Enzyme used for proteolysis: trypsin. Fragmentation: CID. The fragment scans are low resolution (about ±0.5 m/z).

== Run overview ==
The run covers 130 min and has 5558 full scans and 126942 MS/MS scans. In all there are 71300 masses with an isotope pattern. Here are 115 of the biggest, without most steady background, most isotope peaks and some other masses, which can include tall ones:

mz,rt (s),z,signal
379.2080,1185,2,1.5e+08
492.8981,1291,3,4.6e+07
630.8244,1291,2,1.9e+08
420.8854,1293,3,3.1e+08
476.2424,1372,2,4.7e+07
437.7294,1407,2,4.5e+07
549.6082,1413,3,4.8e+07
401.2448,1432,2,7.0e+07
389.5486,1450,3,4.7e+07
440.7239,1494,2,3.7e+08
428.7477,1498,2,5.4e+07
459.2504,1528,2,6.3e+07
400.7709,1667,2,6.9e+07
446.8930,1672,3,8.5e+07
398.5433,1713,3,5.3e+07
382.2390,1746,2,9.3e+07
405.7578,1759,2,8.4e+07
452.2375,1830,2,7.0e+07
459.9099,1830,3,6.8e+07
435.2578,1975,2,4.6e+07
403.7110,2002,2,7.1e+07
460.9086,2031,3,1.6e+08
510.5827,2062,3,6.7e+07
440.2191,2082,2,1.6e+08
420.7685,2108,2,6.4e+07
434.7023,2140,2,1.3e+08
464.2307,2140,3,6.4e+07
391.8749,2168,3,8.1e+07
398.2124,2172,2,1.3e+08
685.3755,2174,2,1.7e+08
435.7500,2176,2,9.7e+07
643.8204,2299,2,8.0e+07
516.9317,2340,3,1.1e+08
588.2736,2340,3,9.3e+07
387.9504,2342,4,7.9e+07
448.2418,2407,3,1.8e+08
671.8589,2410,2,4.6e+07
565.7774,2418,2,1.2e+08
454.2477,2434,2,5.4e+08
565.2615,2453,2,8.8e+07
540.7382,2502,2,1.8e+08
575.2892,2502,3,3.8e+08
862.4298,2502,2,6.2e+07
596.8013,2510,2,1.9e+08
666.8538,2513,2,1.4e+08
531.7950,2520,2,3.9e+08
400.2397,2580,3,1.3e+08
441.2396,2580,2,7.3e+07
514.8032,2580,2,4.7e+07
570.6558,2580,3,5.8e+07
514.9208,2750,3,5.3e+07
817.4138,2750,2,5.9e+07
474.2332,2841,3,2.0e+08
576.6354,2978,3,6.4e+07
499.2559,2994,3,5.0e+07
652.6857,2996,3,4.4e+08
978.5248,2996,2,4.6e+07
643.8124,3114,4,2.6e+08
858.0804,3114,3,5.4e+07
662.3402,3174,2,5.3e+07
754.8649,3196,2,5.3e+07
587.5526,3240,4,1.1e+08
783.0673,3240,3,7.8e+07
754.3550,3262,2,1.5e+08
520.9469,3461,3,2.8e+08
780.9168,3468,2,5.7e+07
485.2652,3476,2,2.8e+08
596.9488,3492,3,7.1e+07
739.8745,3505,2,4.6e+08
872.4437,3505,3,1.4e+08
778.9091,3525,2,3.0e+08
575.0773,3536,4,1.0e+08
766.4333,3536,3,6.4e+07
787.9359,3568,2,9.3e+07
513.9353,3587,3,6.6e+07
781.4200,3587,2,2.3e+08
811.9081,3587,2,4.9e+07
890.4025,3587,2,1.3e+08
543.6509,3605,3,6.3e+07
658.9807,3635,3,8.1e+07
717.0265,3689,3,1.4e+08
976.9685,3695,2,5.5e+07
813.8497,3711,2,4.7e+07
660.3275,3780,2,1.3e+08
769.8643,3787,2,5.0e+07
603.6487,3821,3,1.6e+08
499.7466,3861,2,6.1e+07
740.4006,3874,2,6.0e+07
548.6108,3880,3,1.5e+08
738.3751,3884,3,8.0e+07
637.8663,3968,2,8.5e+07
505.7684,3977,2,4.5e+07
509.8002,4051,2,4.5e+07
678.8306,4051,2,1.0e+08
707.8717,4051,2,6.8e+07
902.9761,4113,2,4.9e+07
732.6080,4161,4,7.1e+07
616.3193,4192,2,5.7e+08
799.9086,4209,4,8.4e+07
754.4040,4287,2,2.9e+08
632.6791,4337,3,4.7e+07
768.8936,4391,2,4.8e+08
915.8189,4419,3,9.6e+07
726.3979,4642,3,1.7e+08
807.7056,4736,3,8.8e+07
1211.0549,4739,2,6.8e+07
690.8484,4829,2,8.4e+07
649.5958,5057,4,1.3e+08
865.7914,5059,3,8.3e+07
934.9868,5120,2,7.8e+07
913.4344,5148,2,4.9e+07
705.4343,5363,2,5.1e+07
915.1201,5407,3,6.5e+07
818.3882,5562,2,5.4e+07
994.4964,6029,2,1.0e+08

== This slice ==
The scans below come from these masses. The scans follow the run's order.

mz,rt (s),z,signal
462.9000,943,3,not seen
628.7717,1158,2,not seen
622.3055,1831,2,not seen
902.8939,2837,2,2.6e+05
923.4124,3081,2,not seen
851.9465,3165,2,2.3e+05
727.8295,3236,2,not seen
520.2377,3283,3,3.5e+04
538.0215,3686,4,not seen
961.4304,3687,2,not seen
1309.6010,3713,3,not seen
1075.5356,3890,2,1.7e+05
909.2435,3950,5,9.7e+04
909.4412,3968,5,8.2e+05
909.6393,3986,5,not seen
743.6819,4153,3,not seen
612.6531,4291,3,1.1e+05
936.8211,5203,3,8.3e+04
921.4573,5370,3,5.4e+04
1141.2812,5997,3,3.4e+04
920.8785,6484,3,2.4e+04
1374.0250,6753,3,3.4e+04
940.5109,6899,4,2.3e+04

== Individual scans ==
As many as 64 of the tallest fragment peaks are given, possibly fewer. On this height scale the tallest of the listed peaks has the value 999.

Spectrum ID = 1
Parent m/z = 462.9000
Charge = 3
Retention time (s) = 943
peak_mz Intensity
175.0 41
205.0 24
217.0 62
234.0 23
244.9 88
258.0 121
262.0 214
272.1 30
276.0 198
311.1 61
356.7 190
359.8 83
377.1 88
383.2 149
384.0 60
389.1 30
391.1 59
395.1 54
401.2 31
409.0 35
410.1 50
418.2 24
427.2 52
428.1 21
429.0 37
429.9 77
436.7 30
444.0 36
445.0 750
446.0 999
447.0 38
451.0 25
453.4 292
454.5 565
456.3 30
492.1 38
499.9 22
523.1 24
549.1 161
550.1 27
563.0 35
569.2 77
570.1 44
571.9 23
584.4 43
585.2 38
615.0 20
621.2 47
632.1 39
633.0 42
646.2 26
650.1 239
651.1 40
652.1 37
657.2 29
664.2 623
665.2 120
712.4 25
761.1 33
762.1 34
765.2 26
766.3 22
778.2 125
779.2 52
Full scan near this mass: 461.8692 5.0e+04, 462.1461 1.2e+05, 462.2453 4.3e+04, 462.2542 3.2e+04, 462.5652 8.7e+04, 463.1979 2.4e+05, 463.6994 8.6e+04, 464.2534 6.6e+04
Marked peaks: b3 (258.0), y8^2 (359.8), y10^2 (446.0), b13^2 (549.1)
Assignment: DAAAAPATPATGTGSK
Confidence in the match: very likely, 90%

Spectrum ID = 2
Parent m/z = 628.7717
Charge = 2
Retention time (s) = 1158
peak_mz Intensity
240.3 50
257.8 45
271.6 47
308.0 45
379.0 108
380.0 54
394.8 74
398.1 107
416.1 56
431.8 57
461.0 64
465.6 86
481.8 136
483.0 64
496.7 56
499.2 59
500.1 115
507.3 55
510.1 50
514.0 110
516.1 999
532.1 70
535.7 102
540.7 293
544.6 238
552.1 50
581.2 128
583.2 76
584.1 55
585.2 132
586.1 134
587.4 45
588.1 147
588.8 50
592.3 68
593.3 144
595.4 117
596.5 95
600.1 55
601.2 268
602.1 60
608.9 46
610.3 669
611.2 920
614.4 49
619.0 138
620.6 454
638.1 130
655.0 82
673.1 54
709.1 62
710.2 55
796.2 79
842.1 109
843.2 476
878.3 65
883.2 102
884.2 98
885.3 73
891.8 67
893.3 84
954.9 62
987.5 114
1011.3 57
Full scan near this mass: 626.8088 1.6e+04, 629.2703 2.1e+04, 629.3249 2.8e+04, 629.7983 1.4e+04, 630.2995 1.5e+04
Marked peaks: y3 (379.0), b5 (461.0), y4 (510.1), y5 (581.2), y12^2 (593.3), b7-H2O (601.2), prec-NH3^2 (620.6), y6 (638.1), y8 (796.2), b10 (878.3), y9 (883.2), y10 (1011.3)
Assignment: ASSQSSAGAMTCR
Confidence in the match: near certain, 99%

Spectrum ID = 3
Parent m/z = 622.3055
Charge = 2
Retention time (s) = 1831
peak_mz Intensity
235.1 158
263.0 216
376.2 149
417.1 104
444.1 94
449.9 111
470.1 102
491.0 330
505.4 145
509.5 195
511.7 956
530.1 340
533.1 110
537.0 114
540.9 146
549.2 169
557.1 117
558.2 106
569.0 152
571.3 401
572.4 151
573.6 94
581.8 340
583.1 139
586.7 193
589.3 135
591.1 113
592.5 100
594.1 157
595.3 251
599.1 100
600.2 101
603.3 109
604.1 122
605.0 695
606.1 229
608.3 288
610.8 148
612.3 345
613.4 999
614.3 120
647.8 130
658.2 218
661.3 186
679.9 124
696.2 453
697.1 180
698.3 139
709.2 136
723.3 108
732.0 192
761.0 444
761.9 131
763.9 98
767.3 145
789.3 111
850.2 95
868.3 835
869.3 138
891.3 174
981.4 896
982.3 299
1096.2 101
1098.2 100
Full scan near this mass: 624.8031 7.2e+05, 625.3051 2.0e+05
Marked peaks: a2 (235.1), b2 (263.0), b3 (376.2), y10^2 (491.0), b5-H2O (530.1), y11^2 (540.9), y6 (595.3), prec-H2O^2 (613.4), y7 (696.2), y7 13C (697.1), y8 (767.3), y9 (868.3), y9 13C (869.3), y10 (981.4), y10 13C (982.3)
Assignment: YVITATNSCGSK
Confidence in the match: near certain, 99%

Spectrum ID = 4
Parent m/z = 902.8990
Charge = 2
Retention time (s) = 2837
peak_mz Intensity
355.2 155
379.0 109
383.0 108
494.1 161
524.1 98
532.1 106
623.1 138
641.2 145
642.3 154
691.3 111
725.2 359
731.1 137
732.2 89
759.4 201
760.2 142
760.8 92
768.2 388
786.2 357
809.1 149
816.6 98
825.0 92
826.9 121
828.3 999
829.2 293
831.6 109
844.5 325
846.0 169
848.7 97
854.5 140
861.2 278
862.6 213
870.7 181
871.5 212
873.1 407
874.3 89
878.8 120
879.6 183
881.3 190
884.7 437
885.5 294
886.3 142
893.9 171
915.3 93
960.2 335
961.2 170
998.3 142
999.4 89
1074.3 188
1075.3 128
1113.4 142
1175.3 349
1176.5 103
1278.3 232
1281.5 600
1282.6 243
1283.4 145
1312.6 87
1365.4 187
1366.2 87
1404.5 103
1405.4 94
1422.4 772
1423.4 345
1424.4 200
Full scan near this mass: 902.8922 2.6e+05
Marked peaks: a4 (355.2), y3 (379.0), b4 (383.0), y4 (494.1), y5 (623.1), b8 (731.1), y14^2 (768.2), y6 (786.2), y15^2 (825.0), b9-NH3 (828.3), b9-NH3 13C (829.2), y7 (873.1), y7 13C (874.3), prec-H2O^2 (893.9), b10-NH3 (915.3), y8 (960.2), y8 13C (961.2), y9 (1074.3), y9 13C (1075.3), y10 (1175.3), y10 13C (1176.5), y11 (1278.3), y12 (1365.4), y12 13C (1366.2), y13 (1422.4), y13 13C (1423.4)
Assignment: VGLIGSCTNSSYEDM[+15.9949]GR
Confidence in the match: near certain, 99%

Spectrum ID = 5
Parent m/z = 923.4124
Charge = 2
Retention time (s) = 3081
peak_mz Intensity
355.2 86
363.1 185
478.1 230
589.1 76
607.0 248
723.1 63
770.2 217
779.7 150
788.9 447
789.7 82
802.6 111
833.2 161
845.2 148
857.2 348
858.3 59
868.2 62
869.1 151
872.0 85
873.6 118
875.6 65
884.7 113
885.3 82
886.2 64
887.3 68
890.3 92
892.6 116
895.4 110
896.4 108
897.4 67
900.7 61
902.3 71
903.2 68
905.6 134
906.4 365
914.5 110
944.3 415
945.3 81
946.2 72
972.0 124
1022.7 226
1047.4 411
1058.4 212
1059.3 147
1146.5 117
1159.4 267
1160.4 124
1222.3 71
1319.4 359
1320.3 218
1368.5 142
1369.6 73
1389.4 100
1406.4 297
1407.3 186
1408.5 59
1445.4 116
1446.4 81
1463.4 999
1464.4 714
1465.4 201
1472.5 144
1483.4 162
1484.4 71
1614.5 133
Against scan 4, the neutral mass is about 41.03 Da heavier. Moved by the same mass, divided by the ion's charge: that scan's y11 to 1319.4, y12 to 1406.4, y13 to 1463.4, y14^2 to 788.9, y15^2 to 845.2.
Marked peaks: a4 (355.2), y3 (363.1), y4 (478.1), y5-H2O (589.1), y5 (607.0), y13-H2O^2 (723.1), y6 (770.2), y14-H2O^2 (779.7), y14^2 (788.9), y15^2 (845.2), y7 (857.2), y7 13C (858.3), b9-NH3 (885.3), b9 (902.3), prec-H2O^2 (914.5), y8 (944.3), y8 13C (945.3), b11-H2O or y9 (1058.4), y10 (1159.4), y10 13C (1160.4), b12-NH3 (1222.3), y11 (1319.4), y11 13C (1320.3), b13 (1368.5), b13 13C (1369.6), y12-NH3 (1389.4), y12 (1406.4), y12 13C (1407.3), y13-H2O (1445.4), y13 (1463.4), y13 13C (1464.4), b14 (1483.4), b14 13C (1484.4), b15 (1614.5)
Assignment: VGLIGSC[+57.0215]TNSSYEDMGR
Confidence in the match: near certain, 99%

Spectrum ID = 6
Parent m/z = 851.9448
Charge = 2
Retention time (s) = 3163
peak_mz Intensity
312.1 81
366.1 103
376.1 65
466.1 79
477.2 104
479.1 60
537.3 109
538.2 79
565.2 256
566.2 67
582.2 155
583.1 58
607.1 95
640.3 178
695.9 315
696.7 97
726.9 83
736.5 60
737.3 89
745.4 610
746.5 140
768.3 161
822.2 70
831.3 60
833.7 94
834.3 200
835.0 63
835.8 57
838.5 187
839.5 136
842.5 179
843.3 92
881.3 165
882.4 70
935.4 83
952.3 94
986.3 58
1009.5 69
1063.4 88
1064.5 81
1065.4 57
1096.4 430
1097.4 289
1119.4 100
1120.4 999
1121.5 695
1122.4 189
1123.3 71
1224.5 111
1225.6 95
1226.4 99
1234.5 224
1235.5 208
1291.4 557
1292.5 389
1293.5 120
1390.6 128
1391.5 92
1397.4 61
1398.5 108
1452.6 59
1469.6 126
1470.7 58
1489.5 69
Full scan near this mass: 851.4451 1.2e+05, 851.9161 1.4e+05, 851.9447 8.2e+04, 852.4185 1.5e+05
Marked peaks: y3 (376.1), y6 (607.1), b6 (640.3), b7 (768.3), b8-NH3 (822.2), y9 (935.4), y10 (1063.4), b10 (1096.4), b10 13C (1097.4), y12 (1291.4), y12 13C (1292.5)
Assignment: LPNSPMKAQ[+0.9840]KGSSQTK
Confidence in the match: long shot, 20%
Alternative assignments: LPNSPMKAQKGSSQ[+0.9840]TK, long shot, 15%
Same sequence; the site is what is uncertain.

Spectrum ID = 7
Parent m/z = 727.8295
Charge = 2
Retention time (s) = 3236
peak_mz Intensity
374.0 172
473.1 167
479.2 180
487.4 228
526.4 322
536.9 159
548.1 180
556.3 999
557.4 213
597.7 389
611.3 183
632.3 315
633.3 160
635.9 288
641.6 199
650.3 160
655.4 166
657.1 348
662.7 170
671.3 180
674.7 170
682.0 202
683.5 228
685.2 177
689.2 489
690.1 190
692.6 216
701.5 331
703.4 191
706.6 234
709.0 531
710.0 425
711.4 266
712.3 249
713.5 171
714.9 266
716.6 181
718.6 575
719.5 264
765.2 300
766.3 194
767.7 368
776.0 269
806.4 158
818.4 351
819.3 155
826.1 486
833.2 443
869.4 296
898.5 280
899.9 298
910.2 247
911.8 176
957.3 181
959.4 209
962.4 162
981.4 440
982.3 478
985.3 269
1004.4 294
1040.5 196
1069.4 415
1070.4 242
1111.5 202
Marked peaks: b3 (374.0), b4 (473.1), y6-H2O (671.3), y6 (689.2), y6 13C (690.1), prec-H2O^2 (718.6), b6 (765.2), b6 13C (766.3), y7 (818.4), y7 13C (819.3), y8 (981.4)
Assignment: DEEVYEPNPFSK selected as M+1
Confidence in the match: toss-up, 60%

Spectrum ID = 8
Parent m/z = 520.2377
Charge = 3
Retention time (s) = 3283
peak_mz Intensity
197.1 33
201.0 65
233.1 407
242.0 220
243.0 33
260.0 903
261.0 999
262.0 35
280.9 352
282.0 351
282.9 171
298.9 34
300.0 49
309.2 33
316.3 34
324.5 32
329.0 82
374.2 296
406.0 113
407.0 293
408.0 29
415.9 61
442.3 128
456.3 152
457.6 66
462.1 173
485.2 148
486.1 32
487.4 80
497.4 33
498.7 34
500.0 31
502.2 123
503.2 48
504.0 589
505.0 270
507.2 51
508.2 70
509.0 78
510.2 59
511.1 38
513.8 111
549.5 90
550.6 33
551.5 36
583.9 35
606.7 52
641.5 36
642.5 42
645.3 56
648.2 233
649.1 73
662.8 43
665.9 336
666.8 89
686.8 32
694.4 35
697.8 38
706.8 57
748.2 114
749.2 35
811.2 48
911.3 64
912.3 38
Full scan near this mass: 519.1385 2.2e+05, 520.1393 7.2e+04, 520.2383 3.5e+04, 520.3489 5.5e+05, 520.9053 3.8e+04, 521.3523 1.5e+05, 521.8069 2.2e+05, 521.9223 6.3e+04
Marked peaks: a2 (201.0), b4^2 (242.0), y3-H2O (329.0), y6^2 (406.0), b7^2 (456.3), y7^2 (457.6), y4 (462.1), b8^2 (549.5), b9^2 (606.7), b5 (645.3), y5 (648.2), y5 13C (649.1), y10^2 (665.9), b11^2 (706.8), b6 (748.2), b6 13C (749.2), y6 (811.2), b7 (911.3), b7 13C (912.3)
Assignment: DIRPYCYWDAEK
Confidence in the match: near certain, 99%

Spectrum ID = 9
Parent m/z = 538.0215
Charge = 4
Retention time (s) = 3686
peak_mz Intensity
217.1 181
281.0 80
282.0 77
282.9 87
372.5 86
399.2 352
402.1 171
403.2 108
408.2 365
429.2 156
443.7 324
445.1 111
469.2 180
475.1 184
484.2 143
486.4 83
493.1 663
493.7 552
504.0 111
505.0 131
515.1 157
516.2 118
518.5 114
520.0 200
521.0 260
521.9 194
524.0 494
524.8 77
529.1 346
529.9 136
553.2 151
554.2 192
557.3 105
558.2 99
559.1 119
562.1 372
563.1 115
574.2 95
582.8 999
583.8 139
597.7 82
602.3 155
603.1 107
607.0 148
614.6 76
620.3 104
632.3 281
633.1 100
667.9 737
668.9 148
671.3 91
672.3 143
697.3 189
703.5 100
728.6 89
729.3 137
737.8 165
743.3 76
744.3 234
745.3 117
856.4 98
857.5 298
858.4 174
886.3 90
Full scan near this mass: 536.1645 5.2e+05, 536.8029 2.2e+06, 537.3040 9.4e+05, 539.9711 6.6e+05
Marked peaks: b9^2 (408.2), b5 (429.2), b10^2 (443.7), y4 (475.1), b11^2 (493.1), b13^2 (557.3), y5 (562.1), y5 13C (563.1), y11^2 (582.8), b14^2 (607.0), y12^2 (632.3), y13^2 (667.9), y14^2 (703.5), b16^2 (737.8), b8 (744.3), b8 13C (745.3), b10 (886.3)
Assignment: RGTGGVDTAAVGAVFDISNADR
Confidence in the match: near certain, 99%

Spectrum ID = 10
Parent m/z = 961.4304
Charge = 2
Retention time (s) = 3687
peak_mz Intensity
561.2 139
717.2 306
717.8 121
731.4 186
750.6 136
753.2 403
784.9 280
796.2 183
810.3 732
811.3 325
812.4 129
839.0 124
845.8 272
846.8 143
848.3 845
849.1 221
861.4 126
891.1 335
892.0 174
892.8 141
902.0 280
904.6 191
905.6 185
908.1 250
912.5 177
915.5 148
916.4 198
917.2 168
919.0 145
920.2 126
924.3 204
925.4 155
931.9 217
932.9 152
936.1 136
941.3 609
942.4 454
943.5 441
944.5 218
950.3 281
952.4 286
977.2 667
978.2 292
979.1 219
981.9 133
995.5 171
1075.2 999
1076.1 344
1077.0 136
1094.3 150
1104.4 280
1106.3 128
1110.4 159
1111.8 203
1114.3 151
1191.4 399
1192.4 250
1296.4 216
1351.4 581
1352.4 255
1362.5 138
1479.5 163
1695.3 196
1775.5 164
Marked peaks: y12-H2O^2 or b6 (731.4), y6 (753.2), y7 (810.3), y7 13C (811.3), y14^2 (848.3), y8-NH3 (924.3), y8-NH3 13C (925.4), y8 (941.3), y8 13C (942.4), prec-H2O^2 (952.4), b9-H2O (1094.3), y9 (1104.4), y10 (1191.4), y10 13C (1192.4), y11 (1351.4), y11 13C (1352.4), y12 (1479.5)
Assignment: LLSQ[+0.9840]QC[+57.0215]SYMGGC[+57.0215]FLEK
Confidence in the match: likely, 80%
Alternative assignments: LLSQQ[+0.9840]C[+57.0215]SYMGGC[+57.0215]FLEK, long shot, 15%
Same sequence; the site is what is uncertain.

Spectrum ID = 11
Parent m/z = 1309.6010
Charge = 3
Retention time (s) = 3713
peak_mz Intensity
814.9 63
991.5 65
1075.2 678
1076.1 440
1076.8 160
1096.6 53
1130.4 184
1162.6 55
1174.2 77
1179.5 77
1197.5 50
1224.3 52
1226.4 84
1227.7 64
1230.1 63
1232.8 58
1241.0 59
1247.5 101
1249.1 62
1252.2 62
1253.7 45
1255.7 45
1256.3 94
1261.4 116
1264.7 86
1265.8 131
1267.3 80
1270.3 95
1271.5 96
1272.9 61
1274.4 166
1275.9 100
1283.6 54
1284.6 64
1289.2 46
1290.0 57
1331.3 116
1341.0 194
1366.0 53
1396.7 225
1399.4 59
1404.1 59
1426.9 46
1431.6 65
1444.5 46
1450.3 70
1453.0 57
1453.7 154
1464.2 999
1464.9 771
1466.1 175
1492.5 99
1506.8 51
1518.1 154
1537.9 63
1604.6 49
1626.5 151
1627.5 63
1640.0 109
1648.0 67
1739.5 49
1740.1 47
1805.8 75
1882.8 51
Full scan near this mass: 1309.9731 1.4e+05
Marked peaks: b20^2 (1197.5), y11 (1247.5), b22^2 (1283.6), b23-H2O^2 (1331.3), b24^2 (1396.7), b25^2 (1453.7), b30^2 (1739.5), y17 (1805.8)
Assignment: RAAC[+57.0215]EQLHQQQQQQQEETTAATLLLQGEEEGEED selected as M+1
Confidence in the match: long shot, 30%

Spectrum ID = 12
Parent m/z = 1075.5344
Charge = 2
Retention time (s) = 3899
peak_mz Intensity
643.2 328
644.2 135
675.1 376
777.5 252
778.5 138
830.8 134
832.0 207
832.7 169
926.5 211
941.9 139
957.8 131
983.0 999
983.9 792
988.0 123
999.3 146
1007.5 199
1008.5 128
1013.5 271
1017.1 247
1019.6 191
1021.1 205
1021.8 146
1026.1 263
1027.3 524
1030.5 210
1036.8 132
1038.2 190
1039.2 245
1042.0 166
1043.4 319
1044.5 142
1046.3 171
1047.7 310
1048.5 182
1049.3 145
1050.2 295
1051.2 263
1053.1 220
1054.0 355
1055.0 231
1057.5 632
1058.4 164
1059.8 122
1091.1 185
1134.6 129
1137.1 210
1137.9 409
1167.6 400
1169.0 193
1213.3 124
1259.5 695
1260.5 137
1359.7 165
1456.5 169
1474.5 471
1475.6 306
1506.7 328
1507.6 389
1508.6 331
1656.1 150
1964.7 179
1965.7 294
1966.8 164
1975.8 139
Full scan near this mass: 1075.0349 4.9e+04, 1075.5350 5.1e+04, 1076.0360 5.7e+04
Marked peaks: nothing assigned
Assignment: none found

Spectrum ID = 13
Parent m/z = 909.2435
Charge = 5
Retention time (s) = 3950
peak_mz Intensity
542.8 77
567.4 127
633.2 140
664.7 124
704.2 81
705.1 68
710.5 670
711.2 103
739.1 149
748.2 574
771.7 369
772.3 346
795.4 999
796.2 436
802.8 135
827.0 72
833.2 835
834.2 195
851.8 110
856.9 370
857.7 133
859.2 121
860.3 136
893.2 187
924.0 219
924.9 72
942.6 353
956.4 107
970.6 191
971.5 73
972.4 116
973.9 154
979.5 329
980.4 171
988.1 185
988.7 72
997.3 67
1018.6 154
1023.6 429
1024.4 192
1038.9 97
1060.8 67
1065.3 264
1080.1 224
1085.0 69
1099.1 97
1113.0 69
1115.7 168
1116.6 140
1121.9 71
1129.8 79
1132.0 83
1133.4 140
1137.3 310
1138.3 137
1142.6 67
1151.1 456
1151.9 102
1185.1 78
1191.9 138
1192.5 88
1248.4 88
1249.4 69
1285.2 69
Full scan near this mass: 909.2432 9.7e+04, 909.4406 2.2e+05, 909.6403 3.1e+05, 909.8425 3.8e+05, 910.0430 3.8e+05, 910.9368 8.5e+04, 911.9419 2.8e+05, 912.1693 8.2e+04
Marked peaks: y6 (633.2), y7 (704.2), b20^3 (771.7), b21^3 (795.4), y14^2 (802.8), y8 (833.2), y8 13C (834.2), b23^3 or b7 (856.9), y15^2 (859.2), y16^2 (924.0), b25^3 (942.6), b8 (972.4), y18^2 (1023.6), y19^2 (1080.1), y20^2 (1115.7), y10 (1133.4), b30^3 (1137.3), y21^2 (1151.1), b21^2 (1192.5), y11 (1248.4), y11 13C (1249.4)
Assignment: RHEAFESDLAAHQDRVEHIAALAQELNELDYHEAASVNSR
Confidence in the match: near certain, 99%

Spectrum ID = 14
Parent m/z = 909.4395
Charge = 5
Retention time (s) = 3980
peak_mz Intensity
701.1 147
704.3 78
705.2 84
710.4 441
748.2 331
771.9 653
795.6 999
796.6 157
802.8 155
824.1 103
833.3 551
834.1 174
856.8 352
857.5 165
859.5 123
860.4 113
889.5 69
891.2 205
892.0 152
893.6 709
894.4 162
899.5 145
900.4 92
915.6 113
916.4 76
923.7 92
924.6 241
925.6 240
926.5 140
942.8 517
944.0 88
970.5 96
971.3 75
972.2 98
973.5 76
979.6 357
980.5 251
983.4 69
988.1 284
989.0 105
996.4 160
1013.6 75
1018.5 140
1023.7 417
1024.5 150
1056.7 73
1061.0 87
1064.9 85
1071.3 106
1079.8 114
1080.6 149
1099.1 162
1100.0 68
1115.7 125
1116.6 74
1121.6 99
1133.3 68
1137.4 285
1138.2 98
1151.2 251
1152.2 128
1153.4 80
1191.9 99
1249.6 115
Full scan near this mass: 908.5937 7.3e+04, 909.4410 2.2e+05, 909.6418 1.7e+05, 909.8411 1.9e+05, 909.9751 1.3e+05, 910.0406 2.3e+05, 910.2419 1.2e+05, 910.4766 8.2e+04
Marked peaks: y7 (704.3), b20^3 (771.9), b21^3 (795.6), y8 (833.3), y8 13C (834.1), b23^3 (856.8), b7 (857.5), b25^3 (942.8), y9 (970.5), y9 13C (971.3), y26^3 (979.6), b17^2 (996.4), y18^2 (1023.7), y20^2 (1115.7), b19^2 (1121.6), y21^2 (1151.2)
Assignment: RHEAFESDLAAHQDRVEHIAALAQELNELDYHEAASVNSR selected as M+1
Confidence in the match: toss-up, 50%
Alternative assignments: RHEAFESDLAAHQDRVEHIAALAQ[+0.9840]ELNELDYHEAASVNSR, long shot, 15%

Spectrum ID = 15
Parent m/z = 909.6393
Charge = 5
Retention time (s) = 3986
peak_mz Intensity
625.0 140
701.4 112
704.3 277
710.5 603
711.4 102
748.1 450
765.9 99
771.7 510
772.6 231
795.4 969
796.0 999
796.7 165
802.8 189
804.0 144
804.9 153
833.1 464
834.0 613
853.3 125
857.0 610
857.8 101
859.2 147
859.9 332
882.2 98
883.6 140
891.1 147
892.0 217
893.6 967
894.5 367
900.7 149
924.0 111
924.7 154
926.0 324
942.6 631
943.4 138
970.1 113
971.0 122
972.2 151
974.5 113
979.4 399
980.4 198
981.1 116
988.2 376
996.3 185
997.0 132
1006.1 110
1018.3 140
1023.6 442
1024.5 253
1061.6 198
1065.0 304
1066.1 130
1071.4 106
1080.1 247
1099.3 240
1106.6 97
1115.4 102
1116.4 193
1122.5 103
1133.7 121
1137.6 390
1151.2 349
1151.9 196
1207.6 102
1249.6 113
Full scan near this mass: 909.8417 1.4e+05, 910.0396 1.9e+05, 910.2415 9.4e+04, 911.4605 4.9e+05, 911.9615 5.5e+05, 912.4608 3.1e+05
Marked peaks: y7 (704.3), y14^2 (802.8), b14^2 (804.9), y8 (833.1), b23^3 or b7 (857.0), y9 (970.1), b8 (972.2), b17^2 (997.0), b30^3 (1137.6), y21^2 (1151.2), y22^2 (1207.6), b22^2 (1249.6)
Assignment: RHEAFESDLAAHQ[+0.9840]DRVEHIAALAQELNELDYHEAASVNSR selected as M+1
Confidence in the match: likely, 65%
Alternative assignments: RHEAFESDLAAHQDRVEHIAALAQELN[+0.9840]ELDYHEAASVNSR selected as M+1, long shot, 20%

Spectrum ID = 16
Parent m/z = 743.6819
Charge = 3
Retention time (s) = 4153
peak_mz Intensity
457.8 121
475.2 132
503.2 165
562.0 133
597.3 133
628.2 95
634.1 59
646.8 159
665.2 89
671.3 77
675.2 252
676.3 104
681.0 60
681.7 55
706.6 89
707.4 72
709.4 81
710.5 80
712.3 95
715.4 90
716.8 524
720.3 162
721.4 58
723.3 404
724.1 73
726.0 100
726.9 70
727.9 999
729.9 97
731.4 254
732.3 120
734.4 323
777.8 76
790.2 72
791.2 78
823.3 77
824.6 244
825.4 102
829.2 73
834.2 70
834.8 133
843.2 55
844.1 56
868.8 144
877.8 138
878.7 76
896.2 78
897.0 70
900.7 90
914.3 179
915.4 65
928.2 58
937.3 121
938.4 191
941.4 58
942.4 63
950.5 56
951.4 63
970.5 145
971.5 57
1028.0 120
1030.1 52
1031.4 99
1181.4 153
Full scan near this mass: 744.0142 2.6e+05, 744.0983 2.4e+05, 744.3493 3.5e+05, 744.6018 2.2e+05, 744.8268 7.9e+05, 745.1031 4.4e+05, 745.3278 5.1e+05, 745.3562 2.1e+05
Against scan 9, the neutral mass is about 79.97 Da heavier. The peaks in common include that scan's y4. Shifted by that mass, divided by the ion's charge: scan 9's b13^2 to 597.3, b14^2 to 646.8, b16^2 to 777.8.
Marked peaks: y4 (475.2), y5 or b12^2 (562.0), b13^2 (597.3), b14^2 (646.8), b15-H3PO4^2 (671.3), y6 (675.2), y6 13C (676.3), b15^2 (720.3), b7 (723.3), b16^2 (777.8), y7 (790.2), b18-H3PO4^2 (829.2), b17^2 (834.8), b18-H2O^2 (868.8), b18^2 (877.8), y8 (937.3), a10 (938.4), b20^2 (970.5), b21^2 or y21-H2O^2 (1028.0)
Assignment: RGT[+79.9663]GGVDTAAVGAVFDISNADR
Confidence in the match: likely, 75%
Alternative assignments: RGTGGVDT[+79.9663]AAVGAVFDISNADR, long shot, 15%
Same sequence; the site is what is uncertain.

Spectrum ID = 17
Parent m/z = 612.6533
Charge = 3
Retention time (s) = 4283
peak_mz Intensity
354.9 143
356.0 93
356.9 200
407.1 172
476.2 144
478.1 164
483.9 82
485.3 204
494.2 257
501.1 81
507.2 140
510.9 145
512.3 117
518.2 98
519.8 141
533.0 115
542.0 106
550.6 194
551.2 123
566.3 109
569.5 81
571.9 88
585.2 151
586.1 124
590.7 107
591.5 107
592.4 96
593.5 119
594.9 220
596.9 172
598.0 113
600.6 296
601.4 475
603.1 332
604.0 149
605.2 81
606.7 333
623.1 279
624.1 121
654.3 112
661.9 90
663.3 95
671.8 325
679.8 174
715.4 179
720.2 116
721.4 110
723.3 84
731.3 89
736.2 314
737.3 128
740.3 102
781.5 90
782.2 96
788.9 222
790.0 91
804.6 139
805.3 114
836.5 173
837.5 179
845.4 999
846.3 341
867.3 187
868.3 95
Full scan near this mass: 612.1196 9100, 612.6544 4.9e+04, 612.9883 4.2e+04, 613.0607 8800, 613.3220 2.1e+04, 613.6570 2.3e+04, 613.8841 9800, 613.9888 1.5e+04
Marked peaks: y3 (407.1), y4-H2O or b10-H2O^2 (476.2), b10^2 (485.3), y4 (494.2), b6 (566.3), prec-H2O^3 (606.7), y5 (623.1), y5 13C (624.1), b13^2 (671.8), b14^2 (715.4), y6 (736.2), y6 13C (737.3), b8 (740.3), b15^2 (788.9), b16^2 (845.4), y7 (867.3), y7 13C (868.3)
Assignment: AGKPVICATQMLESM[+15.9949]IK
Confidence in the match: near certain, 98%

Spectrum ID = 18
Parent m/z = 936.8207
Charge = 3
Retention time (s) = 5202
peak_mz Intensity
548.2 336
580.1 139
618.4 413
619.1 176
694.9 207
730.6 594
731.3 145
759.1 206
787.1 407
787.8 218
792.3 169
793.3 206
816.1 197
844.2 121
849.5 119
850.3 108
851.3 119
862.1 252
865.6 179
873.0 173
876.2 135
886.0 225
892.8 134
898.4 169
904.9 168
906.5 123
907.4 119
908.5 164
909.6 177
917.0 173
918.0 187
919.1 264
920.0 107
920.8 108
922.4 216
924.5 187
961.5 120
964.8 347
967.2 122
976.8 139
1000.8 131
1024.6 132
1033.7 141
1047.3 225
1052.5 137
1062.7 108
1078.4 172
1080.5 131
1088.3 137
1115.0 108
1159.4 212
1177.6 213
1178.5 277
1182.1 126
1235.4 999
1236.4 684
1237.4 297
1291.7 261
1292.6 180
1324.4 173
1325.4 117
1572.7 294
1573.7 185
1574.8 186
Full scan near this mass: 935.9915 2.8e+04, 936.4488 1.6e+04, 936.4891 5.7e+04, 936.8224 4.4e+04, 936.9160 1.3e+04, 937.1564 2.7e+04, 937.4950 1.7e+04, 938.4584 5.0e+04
Marked peaks: y11^2 (618.4), b13^2 (694.9), b14^2 (730.6), y14^2 (759.1), b15^2 (787.1), y15^2 (816.1), b20-H2O^2 (1033.7), b21^2 (1078.4), b11 (1177.6), y11 (1235.4), y11 13C (1236.4), b12 (1291.7), b12 13C (1292.6), b15 (1572.7), b15 13C (1573.7)
Assignment: LPIPDSQVLTINPALPVEDAAEDYAR selected as M+1
Confidence in the match: toss-up, 55%

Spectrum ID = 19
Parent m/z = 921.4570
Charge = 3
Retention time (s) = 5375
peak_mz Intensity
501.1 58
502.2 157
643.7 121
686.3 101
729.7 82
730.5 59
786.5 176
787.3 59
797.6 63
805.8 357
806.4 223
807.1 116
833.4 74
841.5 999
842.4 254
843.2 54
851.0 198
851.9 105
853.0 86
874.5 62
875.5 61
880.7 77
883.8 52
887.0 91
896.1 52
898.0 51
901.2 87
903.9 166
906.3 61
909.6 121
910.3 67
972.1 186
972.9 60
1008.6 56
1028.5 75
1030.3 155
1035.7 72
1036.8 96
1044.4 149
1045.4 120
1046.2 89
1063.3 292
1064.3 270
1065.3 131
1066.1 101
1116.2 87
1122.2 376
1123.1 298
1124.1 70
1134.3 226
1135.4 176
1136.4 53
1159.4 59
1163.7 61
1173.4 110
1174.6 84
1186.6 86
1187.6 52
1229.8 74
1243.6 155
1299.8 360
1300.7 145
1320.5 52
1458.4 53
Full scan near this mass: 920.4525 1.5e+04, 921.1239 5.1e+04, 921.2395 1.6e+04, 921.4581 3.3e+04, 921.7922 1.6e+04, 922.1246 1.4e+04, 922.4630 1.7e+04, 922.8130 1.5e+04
Marked peaks: b5 (501.1), y16^2 (903.9), y21-H2O^2 (1122.2), b24^2 (1229.8)
Assignment: ADNSLAVRAGGC[+57.0215]FPGNATVRLWSGER selected as M+1
Confidence in the match: long shot, 30%
Alternative assignments: ADN[+0.9840]SLAVRAGGC[+57.0215]FPGNATVRLWSGER, long shot, 25%
Deamidation and a 13C precursor both add about 1 Da.

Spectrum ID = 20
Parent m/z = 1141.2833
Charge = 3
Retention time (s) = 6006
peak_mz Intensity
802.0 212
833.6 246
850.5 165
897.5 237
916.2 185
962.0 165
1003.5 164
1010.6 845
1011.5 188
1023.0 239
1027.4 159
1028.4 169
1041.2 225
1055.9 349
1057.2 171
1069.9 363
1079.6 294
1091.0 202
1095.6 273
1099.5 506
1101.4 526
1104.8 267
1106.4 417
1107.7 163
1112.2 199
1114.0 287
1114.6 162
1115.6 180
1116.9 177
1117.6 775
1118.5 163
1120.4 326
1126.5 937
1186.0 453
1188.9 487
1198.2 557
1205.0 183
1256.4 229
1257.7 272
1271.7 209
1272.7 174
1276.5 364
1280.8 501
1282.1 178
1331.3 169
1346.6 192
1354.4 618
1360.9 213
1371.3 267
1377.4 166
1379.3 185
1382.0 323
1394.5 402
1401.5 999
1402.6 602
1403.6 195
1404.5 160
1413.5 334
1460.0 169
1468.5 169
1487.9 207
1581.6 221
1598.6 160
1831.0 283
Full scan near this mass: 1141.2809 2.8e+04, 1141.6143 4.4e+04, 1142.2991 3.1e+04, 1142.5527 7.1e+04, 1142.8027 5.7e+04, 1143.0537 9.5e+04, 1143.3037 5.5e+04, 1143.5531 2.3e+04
Marked peaks: nothing assigned
Assignment: unidentified

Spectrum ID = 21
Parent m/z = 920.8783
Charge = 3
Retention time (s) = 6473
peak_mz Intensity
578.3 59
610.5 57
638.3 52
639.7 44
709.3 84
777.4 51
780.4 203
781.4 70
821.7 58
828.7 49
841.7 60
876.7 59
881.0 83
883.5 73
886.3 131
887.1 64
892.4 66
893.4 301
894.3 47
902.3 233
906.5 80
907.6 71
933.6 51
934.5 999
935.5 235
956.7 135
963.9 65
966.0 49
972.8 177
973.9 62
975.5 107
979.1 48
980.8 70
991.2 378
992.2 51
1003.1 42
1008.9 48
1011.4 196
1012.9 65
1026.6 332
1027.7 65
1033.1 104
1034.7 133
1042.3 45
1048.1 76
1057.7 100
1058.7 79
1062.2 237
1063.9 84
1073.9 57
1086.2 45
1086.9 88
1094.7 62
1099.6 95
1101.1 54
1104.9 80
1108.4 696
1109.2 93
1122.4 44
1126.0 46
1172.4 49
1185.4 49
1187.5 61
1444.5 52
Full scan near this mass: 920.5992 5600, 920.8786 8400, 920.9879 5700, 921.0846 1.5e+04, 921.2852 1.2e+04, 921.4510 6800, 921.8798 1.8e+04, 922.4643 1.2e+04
Marked peaks: b7 (638.3), b8 (709.3), b9 (780.4), b9 13C (781.4), b19^2 or y17^2 (886.3), b10 (893.4), b10 13C (894.3), y18^2 (934.5), y19^2 (991.2), y20^2 (1026.6), y21^2 (1062.2)
Assignment: IAVALAVAAIPEGLPAVITTCLALGTRR
Confidence in the match: toss-up, 60%

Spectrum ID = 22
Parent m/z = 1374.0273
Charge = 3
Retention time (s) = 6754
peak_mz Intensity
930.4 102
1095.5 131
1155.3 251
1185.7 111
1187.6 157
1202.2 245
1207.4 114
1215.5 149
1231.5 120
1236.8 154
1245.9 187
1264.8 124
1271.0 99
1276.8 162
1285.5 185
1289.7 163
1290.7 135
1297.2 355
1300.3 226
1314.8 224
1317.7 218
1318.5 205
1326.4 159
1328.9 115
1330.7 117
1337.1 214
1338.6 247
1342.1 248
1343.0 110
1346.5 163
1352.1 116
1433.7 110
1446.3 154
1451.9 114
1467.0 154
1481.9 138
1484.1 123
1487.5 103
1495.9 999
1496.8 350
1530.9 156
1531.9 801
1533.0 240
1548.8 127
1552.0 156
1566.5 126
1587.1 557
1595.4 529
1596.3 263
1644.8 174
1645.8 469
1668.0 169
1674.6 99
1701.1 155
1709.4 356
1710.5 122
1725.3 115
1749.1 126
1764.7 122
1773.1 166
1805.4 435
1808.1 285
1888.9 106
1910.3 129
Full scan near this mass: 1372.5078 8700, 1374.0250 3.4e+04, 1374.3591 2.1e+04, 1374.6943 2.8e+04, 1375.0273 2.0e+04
Marked peaks: b8 (930.4), y22^2 (1276.8), y26^2 (1495.9), y28^2 (1595.4), y29^2 (1644.8), y31^2 (1773.1), b33^2 (1910.3)
Assignment: DFLQAQQVQAPVELYSDWLTVGHVDEFMTFIPIPGK selected as M+1
Confidence in the match: toss-up, 45%
Alternative assignments: DFLQAQQ[+0.9840]VQAPVELYSDWLTVGHVDEFMTFIPIPGK, long shot, 10%; DFLQAQQVQ[+0.9840]APVELYSDWLTVGHVDEFMTFIPIPGK, long shot, 5%

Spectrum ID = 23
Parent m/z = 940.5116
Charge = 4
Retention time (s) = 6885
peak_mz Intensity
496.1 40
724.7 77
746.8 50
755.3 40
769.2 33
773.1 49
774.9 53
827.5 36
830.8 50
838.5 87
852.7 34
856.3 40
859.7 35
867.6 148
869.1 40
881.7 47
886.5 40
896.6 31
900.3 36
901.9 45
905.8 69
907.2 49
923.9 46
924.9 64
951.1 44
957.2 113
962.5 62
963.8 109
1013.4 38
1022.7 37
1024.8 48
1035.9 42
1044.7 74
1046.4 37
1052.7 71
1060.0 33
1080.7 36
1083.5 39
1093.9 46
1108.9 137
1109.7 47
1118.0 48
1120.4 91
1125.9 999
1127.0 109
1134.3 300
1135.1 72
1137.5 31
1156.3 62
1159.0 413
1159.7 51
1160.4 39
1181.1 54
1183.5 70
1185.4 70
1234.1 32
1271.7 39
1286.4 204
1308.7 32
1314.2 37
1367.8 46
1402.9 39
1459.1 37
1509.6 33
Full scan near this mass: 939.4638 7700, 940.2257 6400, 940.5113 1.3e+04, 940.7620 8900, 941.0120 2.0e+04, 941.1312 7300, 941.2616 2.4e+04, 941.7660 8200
Marked peaks: b7 (838.5), y15^2 (867.6), b15^2 (957.2), y18^2 (1052.7), y28^3 (1125.9), y19^2 (1134.3), b18^2 (1156.3), y29^3 (1159.0), b20^2 (1234.1)
Assignment: VWVPMKPYYTQVYQEIWVGVGLMSLIVYKIR
Confidence in the match: very likely, 90%

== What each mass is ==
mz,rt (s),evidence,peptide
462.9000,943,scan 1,DAAAAPATPATGTGSK
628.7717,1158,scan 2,ASSQSSAGAMTCR
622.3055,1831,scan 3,YVITATNSCGSK
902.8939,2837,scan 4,VGLIGSCTNSSYEDM[+15.9949]GR
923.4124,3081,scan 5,VGLIGSC[+57.0215]TNSSYEDMGR
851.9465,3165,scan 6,LPNSPMKAQ[+0.9840]KGSSQTK (only a guess)
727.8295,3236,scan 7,DEEVYEPNPFSK selected as M+1 (uncertain)
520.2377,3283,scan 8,DIRPYCYWDAEK
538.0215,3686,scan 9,RGTGGVDTAAVGAVFDISNADR
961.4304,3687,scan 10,LLSQ[+0.9840]QC[+57.0215]SYMGGC[+57.0215]FLEK (site uncertain)
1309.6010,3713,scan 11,RAAC[+57.0215]EQLHQQQQQQQEETTAATLLLQGEEEGEED selected as M+1 (only a guess)
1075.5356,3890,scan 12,unlabelled
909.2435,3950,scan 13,RHEAFESDLAAHQDRVEHIAALAQELNELDYHEAASVNSR
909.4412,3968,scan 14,RHEAFESDLAAHQDRVEHIAALAQELNELDYHEAASVNSR selected as M+1 (uncertain)
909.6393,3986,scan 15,RHEAFESDLAAHQ[+0.9840]DRVEHIAALAQELNELDYHEAASVNSR selected as M+1 (uncertain)
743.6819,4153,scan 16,RGT[+79.9663]GGVDTAAVGAVFDISNADR (site uncertain)
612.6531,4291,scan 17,AGKPVICATQMLESM[+15.9949]IK
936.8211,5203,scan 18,LPIPDSQVLTINPALPVEDAAEDYAR selected as M+1 (uncertain)
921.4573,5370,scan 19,ADNSLAVRAGGC[+57.0215]FPGNATVRLWSGER selected as M+1 (only a guess)
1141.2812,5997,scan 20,unlabelled
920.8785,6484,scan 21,IAVALAVAAIPEGLPAVITTCLALGTRR (uncertain)
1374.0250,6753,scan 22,DFLQAQQVQAPVELYSDWLTVGHVDEFMTFIPIPGK selected as M+1 (only a guess)
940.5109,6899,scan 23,VWVPMKPYYTQVYQEIWVGVGLMSLIVYKIR